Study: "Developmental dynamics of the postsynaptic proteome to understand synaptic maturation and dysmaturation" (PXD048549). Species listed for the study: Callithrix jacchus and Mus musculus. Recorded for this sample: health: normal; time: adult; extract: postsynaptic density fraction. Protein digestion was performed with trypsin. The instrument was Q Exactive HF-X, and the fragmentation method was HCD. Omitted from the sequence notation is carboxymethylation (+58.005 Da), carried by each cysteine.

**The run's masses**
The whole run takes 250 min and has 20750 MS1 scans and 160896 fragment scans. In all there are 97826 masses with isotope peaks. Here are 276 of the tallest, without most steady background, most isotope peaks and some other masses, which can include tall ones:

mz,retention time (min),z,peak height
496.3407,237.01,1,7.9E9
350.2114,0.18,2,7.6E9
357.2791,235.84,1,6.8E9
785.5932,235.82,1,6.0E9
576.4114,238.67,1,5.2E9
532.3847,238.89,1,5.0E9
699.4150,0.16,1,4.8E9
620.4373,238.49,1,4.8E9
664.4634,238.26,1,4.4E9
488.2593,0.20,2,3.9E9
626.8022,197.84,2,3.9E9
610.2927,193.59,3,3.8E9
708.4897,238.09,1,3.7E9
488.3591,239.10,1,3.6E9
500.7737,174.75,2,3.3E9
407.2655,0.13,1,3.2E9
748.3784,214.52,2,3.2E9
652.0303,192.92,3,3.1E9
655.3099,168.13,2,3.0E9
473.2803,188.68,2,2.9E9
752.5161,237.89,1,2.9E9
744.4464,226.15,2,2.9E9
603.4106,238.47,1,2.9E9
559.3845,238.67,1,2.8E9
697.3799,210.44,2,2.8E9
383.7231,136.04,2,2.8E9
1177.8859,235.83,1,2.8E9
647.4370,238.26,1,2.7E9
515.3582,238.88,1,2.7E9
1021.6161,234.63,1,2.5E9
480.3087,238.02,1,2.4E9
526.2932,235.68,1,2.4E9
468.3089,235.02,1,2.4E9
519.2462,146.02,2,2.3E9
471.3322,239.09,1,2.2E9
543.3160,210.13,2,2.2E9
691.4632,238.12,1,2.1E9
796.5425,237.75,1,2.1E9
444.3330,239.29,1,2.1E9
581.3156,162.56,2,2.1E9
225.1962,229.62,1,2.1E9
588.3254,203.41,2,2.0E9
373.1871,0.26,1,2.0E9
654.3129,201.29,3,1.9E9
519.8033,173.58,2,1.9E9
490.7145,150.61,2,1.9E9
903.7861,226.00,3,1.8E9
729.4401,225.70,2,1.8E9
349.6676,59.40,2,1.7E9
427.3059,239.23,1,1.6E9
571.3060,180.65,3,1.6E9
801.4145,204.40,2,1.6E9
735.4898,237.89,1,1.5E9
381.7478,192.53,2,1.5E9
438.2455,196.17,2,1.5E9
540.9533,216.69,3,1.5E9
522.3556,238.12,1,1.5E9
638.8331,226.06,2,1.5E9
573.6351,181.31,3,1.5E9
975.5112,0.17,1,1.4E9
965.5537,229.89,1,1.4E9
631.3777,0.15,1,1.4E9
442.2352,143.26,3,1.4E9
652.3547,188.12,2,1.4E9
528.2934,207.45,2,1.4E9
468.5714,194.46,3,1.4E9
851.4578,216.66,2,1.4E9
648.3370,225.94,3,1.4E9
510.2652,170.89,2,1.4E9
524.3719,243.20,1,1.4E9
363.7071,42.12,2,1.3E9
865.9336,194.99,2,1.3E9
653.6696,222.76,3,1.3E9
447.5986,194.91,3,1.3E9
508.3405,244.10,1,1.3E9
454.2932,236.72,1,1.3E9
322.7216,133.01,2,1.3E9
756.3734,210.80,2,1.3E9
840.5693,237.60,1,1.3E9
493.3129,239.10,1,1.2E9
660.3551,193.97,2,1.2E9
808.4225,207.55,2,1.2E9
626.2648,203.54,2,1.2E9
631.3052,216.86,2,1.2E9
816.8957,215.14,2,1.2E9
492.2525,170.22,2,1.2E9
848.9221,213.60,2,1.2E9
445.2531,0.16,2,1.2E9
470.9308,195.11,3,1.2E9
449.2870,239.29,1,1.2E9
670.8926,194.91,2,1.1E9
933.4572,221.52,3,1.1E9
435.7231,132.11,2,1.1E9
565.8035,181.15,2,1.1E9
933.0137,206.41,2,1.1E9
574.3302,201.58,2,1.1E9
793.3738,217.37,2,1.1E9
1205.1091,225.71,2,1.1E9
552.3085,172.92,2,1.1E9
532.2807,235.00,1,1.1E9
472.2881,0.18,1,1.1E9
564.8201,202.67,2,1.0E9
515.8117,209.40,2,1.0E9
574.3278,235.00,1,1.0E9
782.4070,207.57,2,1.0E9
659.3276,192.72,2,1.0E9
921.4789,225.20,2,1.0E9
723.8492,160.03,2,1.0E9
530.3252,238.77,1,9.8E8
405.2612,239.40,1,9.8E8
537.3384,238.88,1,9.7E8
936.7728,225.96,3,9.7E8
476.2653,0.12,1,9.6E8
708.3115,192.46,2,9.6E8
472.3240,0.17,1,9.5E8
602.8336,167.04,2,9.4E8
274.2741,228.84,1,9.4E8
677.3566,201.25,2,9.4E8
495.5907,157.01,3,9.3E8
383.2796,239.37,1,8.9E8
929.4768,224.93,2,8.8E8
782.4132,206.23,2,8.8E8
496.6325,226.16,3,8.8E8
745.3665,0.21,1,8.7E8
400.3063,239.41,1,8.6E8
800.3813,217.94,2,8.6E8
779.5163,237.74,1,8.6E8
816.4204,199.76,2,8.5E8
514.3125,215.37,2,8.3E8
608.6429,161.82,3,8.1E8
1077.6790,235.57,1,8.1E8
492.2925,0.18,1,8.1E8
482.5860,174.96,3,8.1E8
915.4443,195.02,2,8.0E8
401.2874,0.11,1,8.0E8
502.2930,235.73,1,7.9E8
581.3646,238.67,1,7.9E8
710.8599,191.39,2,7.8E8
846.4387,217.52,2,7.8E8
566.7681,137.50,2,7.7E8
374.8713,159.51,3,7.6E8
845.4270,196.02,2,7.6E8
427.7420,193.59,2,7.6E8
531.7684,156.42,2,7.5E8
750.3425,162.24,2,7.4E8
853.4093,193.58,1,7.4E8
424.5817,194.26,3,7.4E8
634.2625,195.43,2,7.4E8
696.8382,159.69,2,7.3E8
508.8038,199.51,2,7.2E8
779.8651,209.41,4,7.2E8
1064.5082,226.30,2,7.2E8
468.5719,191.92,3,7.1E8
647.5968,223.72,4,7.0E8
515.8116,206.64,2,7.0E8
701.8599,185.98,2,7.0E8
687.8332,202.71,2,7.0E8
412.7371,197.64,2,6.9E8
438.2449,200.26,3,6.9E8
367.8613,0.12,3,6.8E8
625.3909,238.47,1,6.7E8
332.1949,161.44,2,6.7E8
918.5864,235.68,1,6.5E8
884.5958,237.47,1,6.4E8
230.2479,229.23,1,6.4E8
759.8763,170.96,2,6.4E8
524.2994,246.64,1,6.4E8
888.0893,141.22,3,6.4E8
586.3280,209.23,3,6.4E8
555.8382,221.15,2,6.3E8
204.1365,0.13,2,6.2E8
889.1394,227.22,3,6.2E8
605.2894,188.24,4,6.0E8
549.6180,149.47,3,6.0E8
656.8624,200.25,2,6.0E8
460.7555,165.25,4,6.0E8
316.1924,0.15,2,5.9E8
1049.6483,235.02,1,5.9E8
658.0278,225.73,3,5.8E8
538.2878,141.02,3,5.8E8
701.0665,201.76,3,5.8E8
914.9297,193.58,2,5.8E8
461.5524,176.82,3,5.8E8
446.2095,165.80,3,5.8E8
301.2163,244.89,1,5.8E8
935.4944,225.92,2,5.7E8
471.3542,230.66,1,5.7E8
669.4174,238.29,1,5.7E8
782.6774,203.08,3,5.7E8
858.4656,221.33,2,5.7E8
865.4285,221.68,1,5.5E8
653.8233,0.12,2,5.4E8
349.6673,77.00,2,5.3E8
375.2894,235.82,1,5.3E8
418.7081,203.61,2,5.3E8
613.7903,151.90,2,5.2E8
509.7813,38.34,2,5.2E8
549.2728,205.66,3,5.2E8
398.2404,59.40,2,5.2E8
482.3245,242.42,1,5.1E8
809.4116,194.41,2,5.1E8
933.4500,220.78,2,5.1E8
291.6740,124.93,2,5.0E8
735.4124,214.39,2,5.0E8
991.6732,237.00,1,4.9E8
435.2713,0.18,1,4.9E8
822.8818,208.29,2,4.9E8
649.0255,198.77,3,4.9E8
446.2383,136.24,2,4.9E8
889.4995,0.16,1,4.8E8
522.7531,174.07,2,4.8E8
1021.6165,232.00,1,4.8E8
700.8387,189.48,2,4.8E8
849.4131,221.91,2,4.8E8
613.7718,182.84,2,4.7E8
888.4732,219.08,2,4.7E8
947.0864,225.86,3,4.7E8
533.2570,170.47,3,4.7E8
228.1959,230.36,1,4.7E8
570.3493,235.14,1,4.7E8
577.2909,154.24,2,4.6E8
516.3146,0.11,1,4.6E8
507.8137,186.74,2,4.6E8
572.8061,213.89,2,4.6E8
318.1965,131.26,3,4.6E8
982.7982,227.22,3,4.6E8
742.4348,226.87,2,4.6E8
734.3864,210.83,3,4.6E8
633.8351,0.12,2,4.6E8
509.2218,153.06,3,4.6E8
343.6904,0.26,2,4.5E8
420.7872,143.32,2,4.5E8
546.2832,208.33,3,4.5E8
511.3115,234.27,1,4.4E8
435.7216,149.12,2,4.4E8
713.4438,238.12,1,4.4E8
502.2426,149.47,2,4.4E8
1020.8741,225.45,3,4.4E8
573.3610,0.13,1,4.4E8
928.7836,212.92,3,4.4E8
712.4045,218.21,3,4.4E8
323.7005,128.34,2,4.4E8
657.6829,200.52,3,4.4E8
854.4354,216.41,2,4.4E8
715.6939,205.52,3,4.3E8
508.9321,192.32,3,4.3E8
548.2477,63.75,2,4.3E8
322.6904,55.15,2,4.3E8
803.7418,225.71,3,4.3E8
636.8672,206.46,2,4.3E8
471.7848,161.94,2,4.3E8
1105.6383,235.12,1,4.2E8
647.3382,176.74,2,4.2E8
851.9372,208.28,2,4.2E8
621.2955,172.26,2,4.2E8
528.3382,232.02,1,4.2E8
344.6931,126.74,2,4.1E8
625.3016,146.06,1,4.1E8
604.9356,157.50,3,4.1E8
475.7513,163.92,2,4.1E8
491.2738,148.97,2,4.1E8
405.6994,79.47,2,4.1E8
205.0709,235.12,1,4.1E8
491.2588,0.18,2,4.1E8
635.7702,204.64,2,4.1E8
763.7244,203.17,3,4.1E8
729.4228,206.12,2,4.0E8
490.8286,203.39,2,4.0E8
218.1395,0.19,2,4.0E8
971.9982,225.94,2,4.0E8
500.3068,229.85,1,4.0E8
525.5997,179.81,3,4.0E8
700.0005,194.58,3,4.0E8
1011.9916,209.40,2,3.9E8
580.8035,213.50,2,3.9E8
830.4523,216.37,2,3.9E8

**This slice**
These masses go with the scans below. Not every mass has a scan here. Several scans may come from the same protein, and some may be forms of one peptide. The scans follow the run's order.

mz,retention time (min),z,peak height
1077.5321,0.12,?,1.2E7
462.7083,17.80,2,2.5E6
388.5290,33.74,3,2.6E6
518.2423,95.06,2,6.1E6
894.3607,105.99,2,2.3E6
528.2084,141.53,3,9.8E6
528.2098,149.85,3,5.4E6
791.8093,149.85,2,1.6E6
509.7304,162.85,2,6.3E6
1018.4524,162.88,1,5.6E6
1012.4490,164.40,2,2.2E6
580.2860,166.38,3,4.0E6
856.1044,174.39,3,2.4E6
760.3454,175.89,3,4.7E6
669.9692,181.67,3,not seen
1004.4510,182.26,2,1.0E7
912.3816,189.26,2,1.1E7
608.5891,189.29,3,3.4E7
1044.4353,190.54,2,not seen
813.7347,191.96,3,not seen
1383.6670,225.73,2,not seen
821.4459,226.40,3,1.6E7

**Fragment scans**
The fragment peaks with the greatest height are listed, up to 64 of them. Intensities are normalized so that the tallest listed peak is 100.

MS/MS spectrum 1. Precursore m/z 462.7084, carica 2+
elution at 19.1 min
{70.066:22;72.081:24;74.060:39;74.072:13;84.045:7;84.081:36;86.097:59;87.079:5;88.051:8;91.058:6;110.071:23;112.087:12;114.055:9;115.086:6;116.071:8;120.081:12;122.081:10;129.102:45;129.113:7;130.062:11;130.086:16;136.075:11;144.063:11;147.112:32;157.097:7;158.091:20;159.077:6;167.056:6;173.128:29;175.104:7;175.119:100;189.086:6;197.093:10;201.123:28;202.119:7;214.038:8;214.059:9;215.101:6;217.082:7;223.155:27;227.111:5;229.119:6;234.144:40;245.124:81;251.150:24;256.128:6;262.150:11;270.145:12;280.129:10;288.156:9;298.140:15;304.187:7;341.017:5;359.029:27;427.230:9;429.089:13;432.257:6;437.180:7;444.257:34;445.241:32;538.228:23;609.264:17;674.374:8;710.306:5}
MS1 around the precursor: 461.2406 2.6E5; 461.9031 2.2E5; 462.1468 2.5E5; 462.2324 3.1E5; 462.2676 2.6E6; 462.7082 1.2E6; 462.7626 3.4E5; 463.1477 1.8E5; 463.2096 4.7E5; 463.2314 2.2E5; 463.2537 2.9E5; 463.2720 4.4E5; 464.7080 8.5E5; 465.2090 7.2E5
Fragment ions: 175.119: y1, 437.180: y3, 538.228: y4, 609.264: y5, 710.306: y6, 114.055: b1, 215.101: b2, 158.091: y1-NH3, 197.093: b2-H2O, 298.140: b3-H2O, 288.156: a3, 74.060: T immonium, 112.087: R-NH3 immonium, 129.113: R immonium
Proposed peptide: (ac)-ATTATCTR (prob. 99%)
From: calcium/calmodulin-dependent protein kinase (CAMK2G, F7IGF5)

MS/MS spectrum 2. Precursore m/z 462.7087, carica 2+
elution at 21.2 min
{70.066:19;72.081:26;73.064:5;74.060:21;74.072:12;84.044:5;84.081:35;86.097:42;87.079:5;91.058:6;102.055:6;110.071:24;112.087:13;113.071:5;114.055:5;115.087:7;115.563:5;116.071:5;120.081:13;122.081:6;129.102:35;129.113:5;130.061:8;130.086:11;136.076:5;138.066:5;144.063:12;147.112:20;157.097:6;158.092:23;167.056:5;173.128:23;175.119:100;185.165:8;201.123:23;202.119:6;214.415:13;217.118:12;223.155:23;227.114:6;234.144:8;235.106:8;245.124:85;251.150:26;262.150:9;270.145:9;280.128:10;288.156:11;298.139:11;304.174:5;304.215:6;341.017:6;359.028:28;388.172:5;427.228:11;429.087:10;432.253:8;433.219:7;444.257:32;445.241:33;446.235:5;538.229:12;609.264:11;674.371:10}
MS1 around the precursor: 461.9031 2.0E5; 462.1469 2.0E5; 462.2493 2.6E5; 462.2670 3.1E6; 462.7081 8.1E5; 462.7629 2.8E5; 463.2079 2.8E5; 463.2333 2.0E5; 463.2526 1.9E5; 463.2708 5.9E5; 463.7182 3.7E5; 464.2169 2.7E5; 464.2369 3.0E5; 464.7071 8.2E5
Same precursor as scan 1, but 2 min later. Shared peaks include that scan's b1, y1, y4 and y5.
Fragment ions: 175.119: y1, 538.229: y4, 609.264: y5, 114.055: b1, 158.092: y1-NH3, 298.139: b3-H2O, 288.156: a3, 74.060: T immonium, 112.087: R-NH3 immonium, 129.113: R immonium
Proposed peptide: (ac)-ATTATCTR (prob. 99%)
From: calcium/calmodulin-dependent protein kinase (CAMK2G, F7IGF5)

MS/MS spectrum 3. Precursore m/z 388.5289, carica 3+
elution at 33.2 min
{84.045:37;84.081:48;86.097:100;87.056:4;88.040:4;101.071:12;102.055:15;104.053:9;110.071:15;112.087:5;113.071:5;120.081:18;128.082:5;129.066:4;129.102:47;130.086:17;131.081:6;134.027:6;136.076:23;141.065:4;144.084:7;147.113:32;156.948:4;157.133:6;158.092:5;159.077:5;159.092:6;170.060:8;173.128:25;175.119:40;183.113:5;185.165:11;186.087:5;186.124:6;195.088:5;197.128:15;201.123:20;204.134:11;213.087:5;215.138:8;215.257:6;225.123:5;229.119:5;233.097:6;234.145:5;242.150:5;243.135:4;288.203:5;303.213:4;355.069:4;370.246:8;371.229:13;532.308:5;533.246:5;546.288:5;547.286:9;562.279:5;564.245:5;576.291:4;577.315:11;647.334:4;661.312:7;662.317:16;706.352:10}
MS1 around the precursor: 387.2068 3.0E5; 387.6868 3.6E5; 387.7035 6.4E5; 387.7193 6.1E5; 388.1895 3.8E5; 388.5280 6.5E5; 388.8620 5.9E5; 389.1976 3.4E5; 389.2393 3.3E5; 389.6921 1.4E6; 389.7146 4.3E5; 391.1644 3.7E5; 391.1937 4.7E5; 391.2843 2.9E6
Fragment ions: 147.113: y1, 303.213: y2, 577.315: y4, 706.352: y5, 129.102: y1-H2O, 130.086: y1-NH3, 101.071: a1, 84.045: E-H2O immonium, 84.081: K-NH3 immonium, 86.097: L/I immonium, 102.055: E immonium, 112.087: R-NH3 immonium
Proposed peptide: QETVECLRK (prob. 95%)
From: calcium/calmodulin-dependent protein kinase (CAMK2G, F7IGF5)

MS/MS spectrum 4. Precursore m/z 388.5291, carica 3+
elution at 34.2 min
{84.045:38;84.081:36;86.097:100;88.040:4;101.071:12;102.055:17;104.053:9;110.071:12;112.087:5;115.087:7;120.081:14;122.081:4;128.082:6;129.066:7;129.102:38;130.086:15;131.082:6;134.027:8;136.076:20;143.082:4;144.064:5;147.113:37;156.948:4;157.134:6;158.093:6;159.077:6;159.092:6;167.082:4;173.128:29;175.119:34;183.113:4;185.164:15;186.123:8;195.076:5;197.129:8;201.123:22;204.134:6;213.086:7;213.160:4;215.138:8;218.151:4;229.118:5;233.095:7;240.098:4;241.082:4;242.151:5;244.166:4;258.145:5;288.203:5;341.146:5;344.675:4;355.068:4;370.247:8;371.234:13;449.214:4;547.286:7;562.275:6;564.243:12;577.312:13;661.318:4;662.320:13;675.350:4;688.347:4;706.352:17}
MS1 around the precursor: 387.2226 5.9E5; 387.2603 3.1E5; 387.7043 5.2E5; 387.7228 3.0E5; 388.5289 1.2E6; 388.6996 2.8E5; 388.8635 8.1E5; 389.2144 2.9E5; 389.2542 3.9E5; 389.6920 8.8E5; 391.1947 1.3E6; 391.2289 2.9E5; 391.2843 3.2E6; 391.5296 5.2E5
The same precursor as scan 3. Recurring here: that scan's y1, y4 and y5.
Fragment ions: 147.113: y1, 577.312: y4, 706.352: y5, 129.102: y1-H2O, 130.086: y1-NH3, 688.347: y5-H2O, 344.675: y5-H2O²⁺, 240.098: b2-H2O, 241.082: b2-NH3, 341.146: b3-H2O, 101.071: a1, 84.045: E-H2O immonium, 84.081: K-NH3 immonium, 86.097: L/I immonium, 102.055: E immonium, 112.087: R-NH3 immonium
Proposed peptide: QETVECLRK (prob. 90%)
From: calcium/calmodulin-dependent protein kinase (CAMK2G, F7IGF5)

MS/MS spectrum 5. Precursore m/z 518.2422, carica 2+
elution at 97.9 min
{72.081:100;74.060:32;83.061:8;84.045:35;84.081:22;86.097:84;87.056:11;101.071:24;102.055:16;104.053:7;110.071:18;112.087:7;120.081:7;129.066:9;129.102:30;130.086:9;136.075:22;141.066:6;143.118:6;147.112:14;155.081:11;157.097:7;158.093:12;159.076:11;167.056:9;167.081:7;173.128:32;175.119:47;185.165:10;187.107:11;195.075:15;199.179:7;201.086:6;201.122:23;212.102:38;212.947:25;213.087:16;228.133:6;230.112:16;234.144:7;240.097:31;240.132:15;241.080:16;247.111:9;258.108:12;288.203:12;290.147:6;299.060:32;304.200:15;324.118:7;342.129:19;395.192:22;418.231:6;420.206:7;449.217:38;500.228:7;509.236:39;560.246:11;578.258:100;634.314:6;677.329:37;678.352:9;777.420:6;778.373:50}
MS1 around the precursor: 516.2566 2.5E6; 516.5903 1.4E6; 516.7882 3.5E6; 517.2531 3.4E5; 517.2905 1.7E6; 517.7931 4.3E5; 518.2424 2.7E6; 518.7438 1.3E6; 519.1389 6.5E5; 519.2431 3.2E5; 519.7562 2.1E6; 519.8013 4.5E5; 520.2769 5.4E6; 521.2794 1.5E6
Against scan 3, this peptide measures about 128.10 Da lighter. Moved by the same mass: that scan's y2 to 175.119 (y1 here), y4 to 449.217 (y3 here), y5 to 578.258 (y4 here).
Fragment ions: 175.119: y1, 288.203: y2, 449.217: y3, 578.258: y4, 677.329: y5, 778.373: y6, 258.108: b2, 158.093: y1-NH3, 560.246: y4-H2O, 240.097: b2-H2O, 241.080: b2-NH3, 342.129: b3-NH3, 101.071: a1, 230.112: a2, 509.236: p-H2O²⁺, 173.128: internal TV-CO, 201.122: internal TV, 72.081: V immonium, 74.060: T immonium, 84.045: E-H2O immonium, 86.097: L/I immonium, 102.055: E immonium, 112.087: R-NH3 immonium
Proposed peptide: QETVECLR (prob. 99%)
From: calcium/calmodulin-dependent protein kinase (CAMK2G, F7IGF5)

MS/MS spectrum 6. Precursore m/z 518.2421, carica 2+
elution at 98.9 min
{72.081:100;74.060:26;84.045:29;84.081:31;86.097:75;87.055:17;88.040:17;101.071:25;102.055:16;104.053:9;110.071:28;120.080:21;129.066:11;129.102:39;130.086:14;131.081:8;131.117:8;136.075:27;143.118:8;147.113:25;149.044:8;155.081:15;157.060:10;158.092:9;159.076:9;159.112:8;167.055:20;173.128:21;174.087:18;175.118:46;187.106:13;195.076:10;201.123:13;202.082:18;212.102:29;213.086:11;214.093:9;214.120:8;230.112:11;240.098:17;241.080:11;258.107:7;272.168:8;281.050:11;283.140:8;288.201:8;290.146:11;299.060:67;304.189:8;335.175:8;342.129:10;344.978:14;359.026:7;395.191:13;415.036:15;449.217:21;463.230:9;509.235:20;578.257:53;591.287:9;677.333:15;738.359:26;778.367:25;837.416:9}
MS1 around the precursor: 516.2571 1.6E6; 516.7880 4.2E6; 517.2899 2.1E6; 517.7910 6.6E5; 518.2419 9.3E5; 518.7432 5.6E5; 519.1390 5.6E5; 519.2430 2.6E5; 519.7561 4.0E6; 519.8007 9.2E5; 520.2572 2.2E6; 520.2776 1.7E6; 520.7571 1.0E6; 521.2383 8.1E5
The same precursor as scan 5. The peaks in common include that scan's b2, y1, y2, y3, y4, y5 and y6.
Fragment ions: 175.118: y1, 288.201: y2, 449.217: y3, 578.257: y4, 677.333: y5, 778.367: y6, 258.107: b2, 158.092: y1-NH3, 240.098: b2-H2O, 241.080: b2-NH3, 342.129: b3-NH3, 101.071: a1, 230.112: a2, 509.235: p-H2O²⁺, 72.081: V immonium, 74.060: T immonium, 84.045: E-H2O immonium, 86.097: L/I immonium, 102.055: E immonium
Proposed peptide: QETVECLR (prob. 99%)
From: calcium/calmodulin-dependent protein kinase (CAMK2G, F7IGF5)

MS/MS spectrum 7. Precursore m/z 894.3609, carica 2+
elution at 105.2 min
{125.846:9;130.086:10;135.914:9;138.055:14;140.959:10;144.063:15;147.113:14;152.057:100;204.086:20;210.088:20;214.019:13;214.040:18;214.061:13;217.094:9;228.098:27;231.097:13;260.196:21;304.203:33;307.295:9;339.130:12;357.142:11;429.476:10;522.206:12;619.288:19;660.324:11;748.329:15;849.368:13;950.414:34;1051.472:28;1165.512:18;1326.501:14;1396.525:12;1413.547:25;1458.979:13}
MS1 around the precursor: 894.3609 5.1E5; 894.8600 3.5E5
Fragment ions: 147.113: y1, 260.196: y2, 619.288: y5, 748.329: y6, 849.368: y7, 950.414: y8, 1051.472: y9, 1165.512: y10, 1326.501: y11, 1413.547: y12, 130.086: y1-NH3, 1396.525: y12-NH3, 228.098: b3-H2O, 357.142: b4-H2O
Proposed peptide: GSTESCNTTTEDEDLK (prob. 99%)
From: calcium/calmodulin-dependent protein kinase (CAMK2G, F7IGF5)

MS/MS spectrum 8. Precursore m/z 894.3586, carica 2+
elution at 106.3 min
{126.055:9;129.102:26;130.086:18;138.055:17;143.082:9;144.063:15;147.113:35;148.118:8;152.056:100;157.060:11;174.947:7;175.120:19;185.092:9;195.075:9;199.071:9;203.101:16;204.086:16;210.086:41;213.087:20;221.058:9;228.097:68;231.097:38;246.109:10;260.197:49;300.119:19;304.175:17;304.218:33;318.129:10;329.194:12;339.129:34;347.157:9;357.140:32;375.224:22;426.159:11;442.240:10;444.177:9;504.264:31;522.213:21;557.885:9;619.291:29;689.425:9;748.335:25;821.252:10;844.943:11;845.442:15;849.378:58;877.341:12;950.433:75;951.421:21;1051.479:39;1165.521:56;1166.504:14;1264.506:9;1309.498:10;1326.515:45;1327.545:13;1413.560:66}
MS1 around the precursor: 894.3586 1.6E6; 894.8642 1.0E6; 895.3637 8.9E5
Same precursor as scan 7. Shared peaks include scan 7's y5, y6, y7, y8, y9, y10, y11 and y12.
Fragment ions: 147.113: y1, 260.197: y2, 375.224: y3, 504.264: y4, 619.291: y5, 748.335: y6, 849.378: y7, 950.433: y8, 1051.479: y9, 1165.521: y10, 1326.515: y11, 1413.560: y12, 246.109: b3, 129.102: y1-H2O, 130.086: y1-NH3, 1309.498: y11-NH3, 228.097: b3-H2O, 357.140: b4-H2O, 444.177: b5-H2O, 821.252: b8-NH3, 185.092: internal TT-H2O, 203.101: internal TT, 213.087: internal TE-H2O, 231.097: internal TE, 300.119: internal STE-H2O, 318.129: internal STE
Proposed peptide: GSTESCNTTTEDEDLK (prob. 99%)
From: calcium/calmodulin-dependent protein kinase (CAMK2G, F7IGF5)

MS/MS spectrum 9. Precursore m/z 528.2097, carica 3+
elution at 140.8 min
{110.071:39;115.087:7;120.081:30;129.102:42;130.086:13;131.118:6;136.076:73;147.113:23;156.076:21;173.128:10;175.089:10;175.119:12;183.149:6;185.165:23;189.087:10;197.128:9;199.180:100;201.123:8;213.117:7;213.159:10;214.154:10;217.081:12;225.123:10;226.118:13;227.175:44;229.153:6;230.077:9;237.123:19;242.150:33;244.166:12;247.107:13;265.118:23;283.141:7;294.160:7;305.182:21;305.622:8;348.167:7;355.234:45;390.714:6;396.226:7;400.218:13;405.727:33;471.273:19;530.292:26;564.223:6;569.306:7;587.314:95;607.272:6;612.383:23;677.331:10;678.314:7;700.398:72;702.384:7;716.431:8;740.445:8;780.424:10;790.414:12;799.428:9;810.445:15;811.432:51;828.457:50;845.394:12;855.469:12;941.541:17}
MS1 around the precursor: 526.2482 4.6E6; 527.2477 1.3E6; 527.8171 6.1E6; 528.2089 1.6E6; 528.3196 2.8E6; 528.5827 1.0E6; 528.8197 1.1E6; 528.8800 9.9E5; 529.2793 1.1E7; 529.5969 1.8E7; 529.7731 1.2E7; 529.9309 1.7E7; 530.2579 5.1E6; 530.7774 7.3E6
Fragment ions: 156.076: y1, 564.223: y10²⁺, 265.118: a2, 110.071: H immonium, 136.076: Y immonium
Proposed peptide: EYYSEADASHCIH (prob. 25%)
From: calcium/calmodulin-dependent protein kinase (CAMK2G, F7IGF5), if the peptide is right

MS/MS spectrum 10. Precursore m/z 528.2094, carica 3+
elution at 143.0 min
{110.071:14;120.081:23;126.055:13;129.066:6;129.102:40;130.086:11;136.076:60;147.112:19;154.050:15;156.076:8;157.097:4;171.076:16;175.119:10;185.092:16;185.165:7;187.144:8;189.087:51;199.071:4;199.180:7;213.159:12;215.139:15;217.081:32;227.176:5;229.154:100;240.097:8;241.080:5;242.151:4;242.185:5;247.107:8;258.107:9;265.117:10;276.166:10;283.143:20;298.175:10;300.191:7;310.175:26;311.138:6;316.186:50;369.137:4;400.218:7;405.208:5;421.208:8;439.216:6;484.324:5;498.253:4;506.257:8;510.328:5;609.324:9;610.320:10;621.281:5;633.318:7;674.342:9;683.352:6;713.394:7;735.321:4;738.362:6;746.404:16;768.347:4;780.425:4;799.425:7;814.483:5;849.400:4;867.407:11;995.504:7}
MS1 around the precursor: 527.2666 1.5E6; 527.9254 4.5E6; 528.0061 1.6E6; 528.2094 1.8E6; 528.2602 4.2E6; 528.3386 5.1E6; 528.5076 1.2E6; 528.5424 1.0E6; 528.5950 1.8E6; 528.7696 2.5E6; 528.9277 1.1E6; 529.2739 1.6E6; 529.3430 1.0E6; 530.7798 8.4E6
Fragment ions: 156.076: y1, 265.117: a2, 110.071: H immonium, 136.076: Y immonium
Proposed peptide: EYYSEADASHCIH (prob. 30%)
From: calcium/calmodulin-dependent protein kinase (CAMK2G, F7IGF5), if the peptide is right

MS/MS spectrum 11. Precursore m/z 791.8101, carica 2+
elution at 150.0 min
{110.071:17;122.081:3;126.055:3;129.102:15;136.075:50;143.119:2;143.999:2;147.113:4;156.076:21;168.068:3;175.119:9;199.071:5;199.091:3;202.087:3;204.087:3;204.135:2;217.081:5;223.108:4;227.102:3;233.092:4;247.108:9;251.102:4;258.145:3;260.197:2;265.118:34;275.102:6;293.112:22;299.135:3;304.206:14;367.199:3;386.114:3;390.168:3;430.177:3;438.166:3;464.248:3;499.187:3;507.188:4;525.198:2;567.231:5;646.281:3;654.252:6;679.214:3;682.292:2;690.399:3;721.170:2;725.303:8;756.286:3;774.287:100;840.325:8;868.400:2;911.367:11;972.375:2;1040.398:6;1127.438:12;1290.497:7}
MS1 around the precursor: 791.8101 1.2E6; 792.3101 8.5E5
Fragment ions: 156.076: y1, 430.177: y3, 567.231: y4, 725.303: y6, 840.325: y7, 911.367: y8, 1040.398: y9, 1127.438: y10, 1290.497: y11, 293.112: b2, 275.102: b2-H2O, 438.166: b3-H2O, 525.198: b4-H2O, 265.118: a2, 199.071: internal SE-H2O, 217.081: internal SE, 223.108: internal YS-CO, 233.092: internal YS-H2O, 251.102: internal YS, 386.114: internal SHC, 110.071: H immonium, 136.075: Y immonium
Proposed peptide: EYYSEADASHCIH (prob. 99%)
From: calcium/calmodulin-dependent protein kinase (CAMK2G, F7IGF5)

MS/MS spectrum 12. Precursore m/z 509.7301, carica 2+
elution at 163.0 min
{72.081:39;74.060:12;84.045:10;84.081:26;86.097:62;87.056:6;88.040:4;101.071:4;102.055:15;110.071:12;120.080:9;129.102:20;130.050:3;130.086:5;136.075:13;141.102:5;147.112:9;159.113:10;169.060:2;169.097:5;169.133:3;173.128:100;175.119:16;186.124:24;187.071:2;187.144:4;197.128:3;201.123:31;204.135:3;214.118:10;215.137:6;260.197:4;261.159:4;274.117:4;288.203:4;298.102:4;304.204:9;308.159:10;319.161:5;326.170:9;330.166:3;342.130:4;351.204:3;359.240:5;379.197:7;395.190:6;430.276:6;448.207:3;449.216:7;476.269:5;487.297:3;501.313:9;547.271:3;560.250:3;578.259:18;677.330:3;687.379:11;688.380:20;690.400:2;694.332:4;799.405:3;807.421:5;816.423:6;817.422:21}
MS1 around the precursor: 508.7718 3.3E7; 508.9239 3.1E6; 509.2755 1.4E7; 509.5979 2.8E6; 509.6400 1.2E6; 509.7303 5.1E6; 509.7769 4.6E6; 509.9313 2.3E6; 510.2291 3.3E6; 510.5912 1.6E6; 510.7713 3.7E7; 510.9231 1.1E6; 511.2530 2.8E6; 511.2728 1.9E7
Against scan 6, the neutral mass is about 17.02 Da lighter. Shared peaks include scan 6's y1, y2, y3, y4 and y5.
Fragment ions: 175.119: y1, 288.203: y2, 449.216: y3, 578.259: y4, 677.330: y5, 342.130: b3, 560.250: y4-H2O, 330.166: y5-H2O²⁺, 84.045: a1, 72.081: V immonium, 74.060: T immonium, 86.097: L/I immonium, 101.071: Q immonium, 102.055: E immonium
Proposed peptide: (pyro)-QETVECLR (prob. 99%)
From: calcium/calmodulin-dependent protein kinase (CAMK2G, F7IGF5)
Probable co-eluting peptide: SLEGEAAALR [z=2] - 201.123: b2, 359.240: y3, 430.276: y4, 501.313: y5, 687.379: y7, 816.423: y8

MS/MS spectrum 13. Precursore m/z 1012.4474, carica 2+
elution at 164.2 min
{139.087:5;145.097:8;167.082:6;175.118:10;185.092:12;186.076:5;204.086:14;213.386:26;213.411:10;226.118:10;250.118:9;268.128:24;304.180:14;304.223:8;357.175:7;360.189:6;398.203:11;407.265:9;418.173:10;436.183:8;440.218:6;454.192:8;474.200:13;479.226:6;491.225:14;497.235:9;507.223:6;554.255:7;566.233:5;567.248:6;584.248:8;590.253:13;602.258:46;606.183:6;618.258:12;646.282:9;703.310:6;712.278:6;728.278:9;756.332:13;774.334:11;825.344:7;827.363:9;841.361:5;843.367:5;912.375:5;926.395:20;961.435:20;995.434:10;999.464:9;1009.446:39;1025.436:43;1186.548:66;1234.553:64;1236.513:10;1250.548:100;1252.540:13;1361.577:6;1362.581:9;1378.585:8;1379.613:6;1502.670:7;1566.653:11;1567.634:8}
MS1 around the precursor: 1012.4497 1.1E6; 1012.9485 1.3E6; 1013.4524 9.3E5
Fragment ions: 175.118: y1, 567.248: y5, 728.278: y6, 841.361: y7, 1025.436: y9, 1250.548: y11, 1378.585: y12, 1566.653: y14, 926.395: y17²⁺, 357.175: b4, 646.282: b7, 774.334: b8, 999.464: b10, 961.435: y9-CH4SO, 1186.548: y11-CH4SO, 1361.577: y12-NH3, 1502.670: y14-CH4SO, 825.344: y15-H2O²⁺, 440.218: b5-H2O, 497.235: b6-H2O, 756.332: b8-H2O, 145.097: a2, 418.173: internal TGMQ, 474.200: internal PSTGM, 602.258: internal PSTGMQ, 1362.581: y12-NH3 iso1
Proposed peptide: TAPSTGMQPQPSLCSSAM(ox)R (prob. 99%)
From: calcium/calmodulin-dependent protein kinase (CAMK2G, F7IGF5)

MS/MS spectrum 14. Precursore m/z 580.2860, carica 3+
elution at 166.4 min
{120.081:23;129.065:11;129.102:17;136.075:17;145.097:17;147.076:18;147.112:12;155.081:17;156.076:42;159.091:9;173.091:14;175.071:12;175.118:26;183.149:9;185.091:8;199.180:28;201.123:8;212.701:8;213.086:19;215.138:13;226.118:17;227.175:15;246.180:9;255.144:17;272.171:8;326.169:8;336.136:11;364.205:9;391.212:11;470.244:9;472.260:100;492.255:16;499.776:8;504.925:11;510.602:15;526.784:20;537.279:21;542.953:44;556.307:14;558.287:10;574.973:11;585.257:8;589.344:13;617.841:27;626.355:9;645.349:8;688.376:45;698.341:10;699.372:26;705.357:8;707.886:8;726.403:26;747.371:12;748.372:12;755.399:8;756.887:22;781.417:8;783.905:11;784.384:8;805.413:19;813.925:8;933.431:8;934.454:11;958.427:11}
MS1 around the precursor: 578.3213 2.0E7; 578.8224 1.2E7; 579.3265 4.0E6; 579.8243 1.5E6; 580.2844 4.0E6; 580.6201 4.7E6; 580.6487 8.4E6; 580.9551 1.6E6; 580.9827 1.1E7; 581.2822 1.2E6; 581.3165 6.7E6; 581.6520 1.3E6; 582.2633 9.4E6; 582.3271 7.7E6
Fragment ions: 156.076: y1, 255.144: y2, 556.307: y5, 781.417: y7, 391.212: y7²⁺, 175.071: b2, 585.257: b6, 698.341: b7, 958.427: b9, 147.076: a2
Proposed peptide: SSSSVHLMEPQTTVVH (prob. 90%)
From: calcium/calmodulin-dependent protein kinase (CAMK2G, F7IGF5)

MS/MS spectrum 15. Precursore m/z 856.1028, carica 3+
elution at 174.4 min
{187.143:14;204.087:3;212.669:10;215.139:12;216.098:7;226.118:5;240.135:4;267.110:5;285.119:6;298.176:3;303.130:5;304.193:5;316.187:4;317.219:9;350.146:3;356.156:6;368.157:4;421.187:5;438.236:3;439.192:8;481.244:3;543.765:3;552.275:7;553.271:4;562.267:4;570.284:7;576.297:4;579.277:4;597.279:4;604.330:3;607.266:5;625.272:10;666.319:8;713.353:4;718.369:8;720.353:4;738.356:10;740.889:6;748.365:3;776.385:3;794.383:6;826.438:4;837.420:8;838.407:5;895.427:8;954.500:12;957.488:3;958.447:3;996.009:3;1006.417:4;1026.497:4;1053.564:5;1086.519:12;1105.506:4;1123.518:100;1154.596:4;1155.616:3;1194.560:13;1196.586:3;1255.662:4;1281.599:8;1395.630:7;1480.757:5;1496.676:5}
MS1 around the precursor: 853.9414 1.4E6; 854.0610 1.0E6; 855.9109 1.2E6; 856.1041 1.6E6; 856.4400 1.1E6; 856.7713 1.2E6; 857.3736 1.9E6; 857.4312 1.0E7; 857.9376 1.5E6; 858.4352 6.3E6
Fragment ions: 317.219: y3, 604.330: y6, 718.369: y7, 954.500: y9, 1053.564: y10, 1154.596: y11, 1255.662: y12, 1480.757: y14, 740.889: y14²⁺, 996.009: y18²⁺, 576.297: b6, 713.353: b7, 826.438: b8, 957.488: b9, 1086.519: b10, 543.765: b10²⁺, 837.420: y8-H2O, 838.407: y8-NH3, 1395.630: b13-NH3, 1496.676: b14-NH3, 748.365: b14-H2O²⁺
Proposed peptide: KSSSSVHLMEPQTTVVHNATDGIK (prob. 99%)
From: calcium/calmodulin-dependent protein kinase (CAMK2G, F7IGF5)

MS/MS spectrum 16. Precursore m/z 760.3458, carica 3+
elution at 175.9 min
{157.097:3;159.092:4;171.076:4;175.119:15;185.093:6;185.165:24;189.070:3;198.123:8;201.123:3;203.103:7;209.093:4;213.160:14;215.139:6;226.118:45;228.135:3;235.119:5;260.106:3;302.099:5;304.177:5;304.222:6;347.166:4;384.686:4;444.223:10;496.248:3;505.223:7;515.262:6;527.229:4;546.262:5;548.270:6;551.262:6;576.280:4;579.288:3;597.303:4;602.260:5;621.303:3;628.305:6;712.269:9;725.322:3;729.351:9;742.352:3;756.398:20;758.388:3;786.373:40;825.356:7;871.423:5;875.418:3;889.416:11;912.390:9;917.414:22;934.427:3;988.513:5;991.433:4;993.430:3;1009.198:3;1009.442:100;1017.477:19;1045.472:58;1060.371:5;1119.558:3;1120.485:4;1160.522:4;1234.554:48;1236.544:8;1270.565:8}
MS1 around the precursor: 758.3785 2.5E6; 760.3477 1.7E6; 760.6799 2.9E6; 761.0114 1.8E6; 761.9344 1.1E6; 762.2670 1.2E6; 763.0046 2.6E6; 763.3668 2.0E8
Fragment ions: 175.119: y1, 551.262: y5, 712.269: y6, 825.356: y7, 912.390: y8, 1009.442: y9, 505.223: y9²⁺, 1234.554: y11, 444.223: b4, 628.305: b6, 729.351: b7, 786.373: b8, 917.414: b9, 1045.472: b10, 991.433: y9-H2O, 1120.485: y10-NH3, 384.686: b8-H2O²⁺, 889.416: a9, 1017.477: a10, 157.097: internal PS-CO, 185.093: internal PS, 189.070: internal GM, 198.123: internal QP-CO, 201.123: internal SL, 226.118: internal QP, 260.106: internal MQ, 602.260: internal PSTGMQ
Proposed peptide: DRTAPSTGMQPQPSLCSSAMR (prob. 99%)
From: calcium/calmodulin-dependent protein kinase (CAMK2G, F7IGF5)

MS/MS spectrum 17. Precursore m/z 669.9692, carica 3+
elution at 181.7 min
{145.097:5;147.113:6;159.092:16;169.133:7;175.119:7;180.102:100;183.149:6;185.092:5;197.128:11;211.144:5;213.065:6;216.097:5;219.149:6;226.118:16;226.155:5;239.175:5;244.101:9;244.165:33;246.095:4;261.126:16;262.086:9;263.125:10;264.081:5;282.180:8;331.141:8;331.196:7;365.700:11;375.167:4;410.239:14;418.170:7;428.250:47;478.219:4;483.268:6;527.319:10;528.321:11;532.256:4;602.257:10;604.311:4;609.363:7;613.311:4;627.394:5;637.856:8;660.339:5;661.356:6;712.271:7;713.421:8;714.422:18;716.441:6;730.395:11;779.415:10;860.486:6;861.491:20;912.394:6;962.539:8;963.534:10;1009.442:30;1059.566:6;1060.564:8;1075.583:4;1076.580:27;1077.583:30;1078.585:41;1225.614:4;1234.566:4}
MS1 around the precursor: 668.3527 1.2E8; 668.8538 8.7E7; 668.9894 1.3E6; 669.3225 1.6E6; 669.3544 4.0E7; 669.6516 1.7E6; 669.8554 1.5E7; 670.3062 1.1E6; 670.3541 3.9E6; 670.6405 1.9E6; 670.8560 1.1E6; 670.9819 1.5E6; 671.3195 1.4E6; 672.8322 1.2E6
Relative to scan 13, this peptide measures about 15.99 Da lighter. The peaks in common include scan 13's y1. Moved by the same mass: scan 13's y6 to 712.271, y9 to 1009.442, y11 to 1234.566.
Fragment ions: 175.119: y1, 712.271: y6, 912.394: y8, 1009.442: y9, 1234.566: y11, 145.097: a2
Proposed peptide: TAPSTGMQPQPSLCSSAMR (prob. 90%)
From: calcium/calmodulin-dependent protein kinase (CAMK2G, F7IGF5)

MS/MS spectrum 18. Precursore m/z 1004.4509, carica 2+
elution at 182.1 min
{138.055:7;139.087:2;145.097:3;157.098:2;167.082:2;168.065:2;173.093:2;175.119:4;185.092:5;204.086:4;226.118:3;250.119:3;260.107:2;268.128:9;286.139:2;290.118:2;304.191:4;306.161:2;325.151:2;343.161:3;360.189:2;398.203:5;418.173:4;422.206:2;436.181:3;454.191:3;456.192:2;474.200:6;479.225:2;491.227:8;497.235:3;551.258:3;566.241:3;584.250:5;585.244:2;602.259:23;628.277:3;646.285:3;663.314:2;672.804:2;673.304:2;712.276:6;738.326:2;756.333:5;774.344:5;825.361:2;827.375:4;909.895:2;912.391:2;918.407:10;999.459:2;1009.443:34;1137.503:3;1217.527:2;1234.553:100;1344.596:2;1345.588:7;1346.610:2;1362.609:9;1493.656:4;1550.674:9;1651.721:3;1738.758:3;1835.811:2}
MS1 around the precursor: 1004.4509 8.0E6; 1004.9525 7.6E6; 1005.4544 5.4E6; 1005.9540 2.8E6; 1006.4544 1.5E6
Same neutral mass as scan 17, in a different charge state and at about the same time. The peaks in common include that scan's y1, y6, y8, y9 and y11.
Fragment ions: 175.119: y1, 306.161: y2, 551.258: y5, 712.276: y6, 825.361: y7, 912.391: y8, 1009.443: y9, 1137.503: y10, 1234.553: y11, 1362.609: y12, 1493.656: y13, 1550.674: y14, 1651.721: y15, 1738.758: y16, 1835.811: y17, 918.407: y17²⁺, 173.093: b2, 646.285: b7, 774.344: b8, 999.459: b10, 1217.527: y11-NH3, 1344.596: y12-H2O, 1345.588: y12-NH3, 672.804: y12-H2O²⁺, 673.304: y12-NH3²⁺, 738.326: y13-H2O²⁺, 909.895: y17-NH3²⁺, 497.235: b6-H2O, 628.277: b7-H2O, 756.333: b8-H2O, 145.097: a2, 157.098: internal PS-CO, 167.082: internal PS-H2O, 185.092: internal PS, 226.118: internal QP, 260.107: internal MQ, 268.128: internal PST-H2O, 286.139: internal PST, 290.118: internal TGM, 343.161: internal PSTG, 418.173: internal TGMQ, 474.200: internal PSTGM, 602.259: internal PSTGMQ
Proposed peptide: TAPSTGMQPQPSLCSSAMR (prob. 99%)
From: calcium/calmodulin-dependent protein kinase (CAMK2G, F7IGF5)

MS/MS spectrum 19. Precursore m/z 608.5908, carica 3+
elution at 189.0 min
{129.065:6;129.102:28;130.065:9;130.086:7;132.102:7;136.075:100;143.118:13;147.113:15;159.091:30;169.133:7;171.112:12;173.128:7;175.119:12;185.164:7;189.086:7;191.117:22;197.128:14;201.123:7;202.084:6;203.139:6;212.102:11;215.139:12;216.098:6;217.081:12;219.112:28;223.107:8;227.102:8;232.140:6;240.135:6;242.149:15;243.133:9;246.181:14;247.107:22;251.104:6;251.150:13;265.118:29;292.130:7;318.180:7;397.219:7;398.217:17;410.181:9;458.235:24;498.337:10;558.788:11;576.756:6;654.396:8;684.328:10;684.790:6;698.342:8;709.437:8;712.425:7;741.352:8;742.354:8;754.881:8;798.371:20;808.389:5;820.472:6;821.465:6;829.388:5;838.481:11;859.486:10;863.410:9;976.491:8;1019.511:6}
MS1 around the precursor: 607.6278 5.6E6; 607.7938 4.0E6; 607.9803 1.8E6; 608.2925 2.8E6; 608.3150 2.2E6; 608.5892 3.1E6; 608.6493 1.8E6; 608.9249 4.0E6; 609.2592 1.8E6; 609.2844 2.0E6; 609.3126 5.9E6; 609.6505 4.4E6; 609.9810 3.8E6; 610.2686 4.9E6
Fragment ions: 132.102: y1, 397.219: y3, 808.389: y6, 576.756: y10²⁺, 684.790: y12²⁺, 242.149: y2-H2O, 243.133: y2-NH3, 265.118: a2, 136.075: Y immonium
Proposed peptide: EYYSEADASHCIHQI (prob. 70%)
From: calcium/calmodulin-dependent protein kinase (CAMK2G, F7IGF5), if the peptide is right

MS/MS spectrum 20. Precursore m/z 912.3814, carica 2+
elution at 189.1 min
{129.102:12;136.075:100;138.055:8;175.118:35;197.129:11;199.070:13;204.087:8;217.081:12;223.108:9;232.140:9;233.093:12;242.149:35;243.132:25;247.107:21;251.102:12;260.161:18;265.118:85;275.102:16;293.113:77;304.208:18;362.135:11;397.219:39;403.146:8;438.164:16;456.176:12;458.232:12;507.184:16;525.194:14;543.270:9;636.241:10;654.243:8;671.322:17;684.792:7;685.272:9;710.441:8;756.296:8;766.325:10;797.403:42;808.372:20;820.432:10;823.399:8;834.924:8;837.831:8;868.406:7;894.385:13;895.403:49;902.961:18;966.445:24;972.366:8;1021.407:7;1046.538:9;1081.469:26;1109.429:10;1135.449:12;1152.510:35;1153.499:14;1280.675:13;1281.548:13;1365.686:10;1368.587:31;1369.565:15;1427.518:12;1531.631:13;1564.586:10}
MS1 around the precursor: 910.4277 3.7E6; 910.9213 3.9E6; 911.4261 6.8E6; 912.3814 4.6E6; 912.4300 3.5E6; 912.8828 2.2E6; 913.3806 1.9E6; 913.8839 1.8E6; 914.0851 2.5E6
Relative to scan 11, this peptide measures about 241.14 Da heavier. Recurring here: that scan's b2. Shifted by that mass: that scan's y1 to 397.219 (y3 here), y3 to 671.322 (y5 here), y4 to 808.372 (y6 here), y6 to 966.445 (y8 here), y7 to 1081.469 (y9 here).
Fragment ions: 260.161: y2, 397.219: y3, 671.322: y5, 808.372: y6, 895.403: y7, 966.445: y8, 1081.469: y9, 1152.510: y10, 1281.548: y11, 1368.587: y12, 684.792: y12²⁺, 1531.631: y13, 766.325: y13²⁺, 293.113: b2, 456.176: b3, 1427.518: b12, 1564.586: b13, 242.149: y2-H2O, 243.132: y2-NH3, 275.102: b2-H2O, 438.164: b3-H2O, 525.194: b4-H2O, 654.243: b5-H2O, 837.831: b14-H2O²⁺, 265.118: a2, 199.070: internal SE-H2O, 217.081: internal SE, 223.108: internal YS-CO, 233.093: internal YS-H2O, 251.102: internal YS, 403.146: internal SEAD, 136.075: Y immonium
Proposed peptide: EYYSEADASHCIHQI (prob. 99%)
From: calcium/calmodulin-dependent protein kinase (CAMK2G, F7IGF5)

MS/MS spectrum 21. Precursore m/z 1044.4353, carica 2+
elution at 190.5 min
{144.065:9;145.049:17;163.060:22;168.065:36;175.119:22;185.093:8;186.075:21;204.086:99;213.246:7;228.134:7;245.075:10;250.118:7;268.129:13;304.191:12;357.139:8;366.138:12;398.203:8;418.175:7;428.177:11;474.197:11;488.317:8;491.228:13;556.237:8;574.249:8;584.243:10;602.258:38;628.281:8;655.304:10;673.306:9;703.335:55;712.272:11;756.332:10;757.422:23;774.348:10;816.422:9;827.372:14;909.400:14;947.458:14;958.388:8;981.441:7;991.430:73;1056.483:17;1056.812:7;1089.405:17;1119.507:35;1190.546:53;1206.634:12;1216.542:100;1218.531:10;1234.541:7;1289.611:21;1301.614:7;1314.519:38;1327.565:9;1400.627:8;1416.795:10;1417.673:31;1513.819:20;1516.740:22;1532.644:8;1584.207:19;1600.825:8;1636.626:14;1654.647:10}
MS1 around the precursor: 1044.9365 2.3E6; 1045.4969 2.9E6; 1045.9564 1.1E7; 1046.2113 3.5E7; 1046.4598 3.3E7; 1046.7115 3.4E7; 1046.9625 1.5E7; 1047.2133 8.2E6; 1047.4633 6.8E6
Compared with scan 18, this peptide measures about 79.97 Da heavier. Recurring here: that scan's b8, y1 and y6. Shifted by that mass, divided by the ion's charge: scan 18's y9 to 1089.405, y11 to 1314.519, y17²⁺ to 958.388.
Fragment ions: 175.119: y1, 712.272: y6, 1089.405: y9, 1314.519: y11, 958.388: y17²⁺, 774.348: b8, 991.430: y9-H3PO4, 1216.542: y11-H3PO4, 1532.644: y14-H3PO4, 909.400: y17-H3PO4²⁺, 628.281: b7-H2O, 756.332: b8-H2O, 981.441: b10-H2O, 418.175: internal TGMQ, 474.197: internal PSTGM, 602.258: internal PSTGMQ
Proposed peptide: TAPSTGMQPQPS(ph)LCSSAMR (prob. 65%) or TAPSTGMQPQPSLCS(ph)SAMR (prob. 10%) or TAPSTGMQPQPSLCSS(ph)AMR (prob. 10%)
From: calcium/calmodulin-dependent protein kinase (CAMK2G, F7IGF5)

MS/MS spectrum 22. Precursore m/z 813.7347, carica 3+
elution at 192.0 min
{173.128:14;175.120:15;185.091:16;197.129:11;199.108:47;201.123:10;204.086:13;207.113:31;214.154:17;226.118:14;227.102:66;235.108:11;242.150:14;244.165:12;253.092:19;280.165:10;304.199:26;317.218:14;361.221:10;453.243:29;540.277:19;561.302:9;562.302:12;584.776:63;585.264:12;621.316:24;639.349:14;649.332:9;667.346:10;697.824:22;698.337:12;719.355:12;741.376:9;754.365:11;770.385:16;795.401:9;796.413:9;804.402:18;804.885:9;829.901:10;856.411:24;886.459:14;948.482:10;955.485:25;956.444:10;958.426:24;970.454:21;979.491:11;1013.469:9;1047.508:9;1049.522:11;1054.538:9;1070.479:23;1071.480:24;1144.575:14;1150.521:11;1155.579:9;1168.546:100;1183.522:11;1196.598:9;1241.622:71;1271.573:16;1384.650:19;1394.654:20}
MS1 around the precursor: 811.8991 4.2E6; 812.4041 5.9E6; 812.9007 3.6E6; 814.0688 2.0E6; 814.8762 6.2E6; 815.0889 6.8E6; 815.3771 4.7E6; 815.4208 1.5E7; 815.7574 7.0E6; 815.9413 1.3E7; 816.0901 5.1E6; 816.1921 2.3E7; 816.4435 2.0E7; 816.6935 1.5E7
Against scan 14, this peptide measures about 700.35 Da heavier. Shared peaks include that scan's b6, b7 and b9. Moved by the same mass, divided by the ion's charge: scan 14's y1 to 856.411 (y8 here), y2 to 955.485 (y9 here), y7²⁺ to 741.376 (y14²⁺ here).
Fragment ions: 317.218: y3, 719.355: y7, 856.411: y8, 955.485: y9, 1054.538: y10, 1155.579: y11, 741.376: y14²⁺, 585.264: b6, 698.337: b7, 958.426: b9, 1183.522: b11
Proposed peptide: SSSSVHLMEPQTTVVHN(deam)ATDGIK (prob. 85%)
From: calcium/calmodulin-dependent protein kinase (CAMK2G, F7IGF5)

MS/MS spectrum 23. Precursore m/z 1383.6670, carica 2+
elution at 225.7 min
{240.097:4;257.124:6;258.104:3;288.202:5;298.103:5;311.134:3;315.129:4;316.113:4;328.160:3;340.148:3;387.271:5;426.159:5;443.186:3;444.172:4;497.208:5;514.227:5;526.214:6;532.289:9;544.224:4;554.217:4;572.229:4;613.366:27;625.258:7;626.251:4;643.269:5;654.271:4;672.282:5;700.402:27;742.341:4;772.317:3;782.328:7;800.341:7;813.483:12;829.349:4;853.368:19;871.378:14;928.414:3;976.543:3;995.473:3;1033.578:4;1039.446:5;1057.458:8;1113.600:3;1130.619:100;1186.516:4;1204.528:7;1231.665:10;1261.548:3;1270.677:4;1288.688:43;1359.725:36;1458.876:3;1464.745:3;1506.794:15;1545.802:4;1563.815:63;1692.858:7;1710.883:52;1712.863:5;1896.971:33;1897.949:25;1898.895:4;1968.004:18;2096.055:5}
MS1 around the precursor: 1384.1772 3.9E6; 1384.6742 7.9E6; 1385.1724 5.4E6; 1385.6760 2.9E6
Fragment ions: 288.202: y2, 387.271: y3, 613.366: y5, 700.402: y6, 813.483: y7, 976.543: y8, 1130.619: y10, 1231.665: y11, 1288.688: y12, 1359.725: y13, 1506.794: y14, 1563.815: y15, 1710.883: y16, 1896.971: y17, 1968.004: y18, 2096.055: y19, 1113.600: y10-NH3, 1270.677: y12-H2O, 1545.802: y15-H2O, 1692.858: y16-H2O, 340.148: b3-NH3, 526.214: b5-NH3, 654.271: b6-NH3, 782.328: b7-NH3, 853.368: b8-NH3, 1039.446: b9-NH3, 1186.516: b10-NH3, 257.124: internal QQ, 315.129: internal QGE, 328.160: internal QQA, 443.186: internal QGEQ
Proposed peptide: EVQGEQQAWFGFAGTPGYLSPEVLR (prob. 90%)
From: calcium/calmodulin-dependent protein kinase (CAMK2G, F7IGF5)

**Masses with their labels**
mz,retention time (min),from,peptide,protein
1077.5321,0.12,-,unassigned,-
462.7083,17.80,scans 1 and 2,(ac)-ATTATCTR,CAMK2G
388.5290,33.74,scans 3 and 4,QETVECLRK,CAMK2G
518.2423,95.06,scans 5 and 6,QETVECLR,CAMK2G
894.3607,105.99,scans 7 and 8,GSTESCNTTTEDEDLK,CAMK2G
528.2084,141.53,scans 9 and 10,EYYSEADASHCIH (only a guess),"CAMK2G, if the peptide is right"
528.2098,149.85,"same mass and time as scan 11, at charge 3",EYYSEADASHCIH,CAMK2G
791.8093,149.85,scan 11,EYYSEADASHCIH,CAMK2G
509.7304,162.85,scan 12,(pyro)-QETVECLR,CAMK2G
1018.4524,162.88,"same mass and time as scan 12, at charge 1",(pyro)-QETVECLR,CAMK2G
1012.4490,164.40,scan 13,TAPSTGMQPQPSLCSSAM(ox)R,CAMK2G
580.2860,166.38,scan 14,SSSSVHLMEPQTTVVH,CAMK2G
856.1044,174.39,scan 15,KSSSSVHLMEPQTTVVHNATDGIK,CAMK2G
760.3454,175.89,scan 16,DRTAPSTGMQPQPSLCSSAMR,CAMK2G
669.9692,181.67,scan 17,TAPSTGMQPQPSLCSSAMR,CAMK2G
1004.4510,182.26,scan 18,TAPSTGMQPQPSLCSSAMR,CAMK2G
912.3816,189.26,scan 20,EYYSEADASHCIHQI,CAMK2G
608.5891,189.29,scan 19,EYYSEADASHCIHQI (uncertain),"CAMK2G, if the peptide is right"
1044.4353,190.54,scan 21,TAPSTGMQPQPS(ph)LCSSAMR (site uncertain),CAMK2G
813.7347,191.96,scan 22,SSSSVHLMEPQTTVVHN(deam)ATDGIK,CAMK2G
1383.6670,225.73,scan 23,EVQGEQQAWFGFAGTPGYLSPEVLR,CAMK2G
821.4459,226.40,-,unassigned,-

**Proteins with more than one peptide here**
- Scans 1, 2, 3, 4, 5, 6, 7, 8, 11, 12, 13, 14, 15, 16, 17, 18, 20, 21, 22 and 23: 12 peptides of calcium/calmodulin-dependent protein kinase (CAMK2G, F7IGF5). These scans cover residues 166-173, 270-284, 327-351, 449-457, 518-557 and 577-597 of its 729 residues. Scans 9, 10 and 19 may belong here too.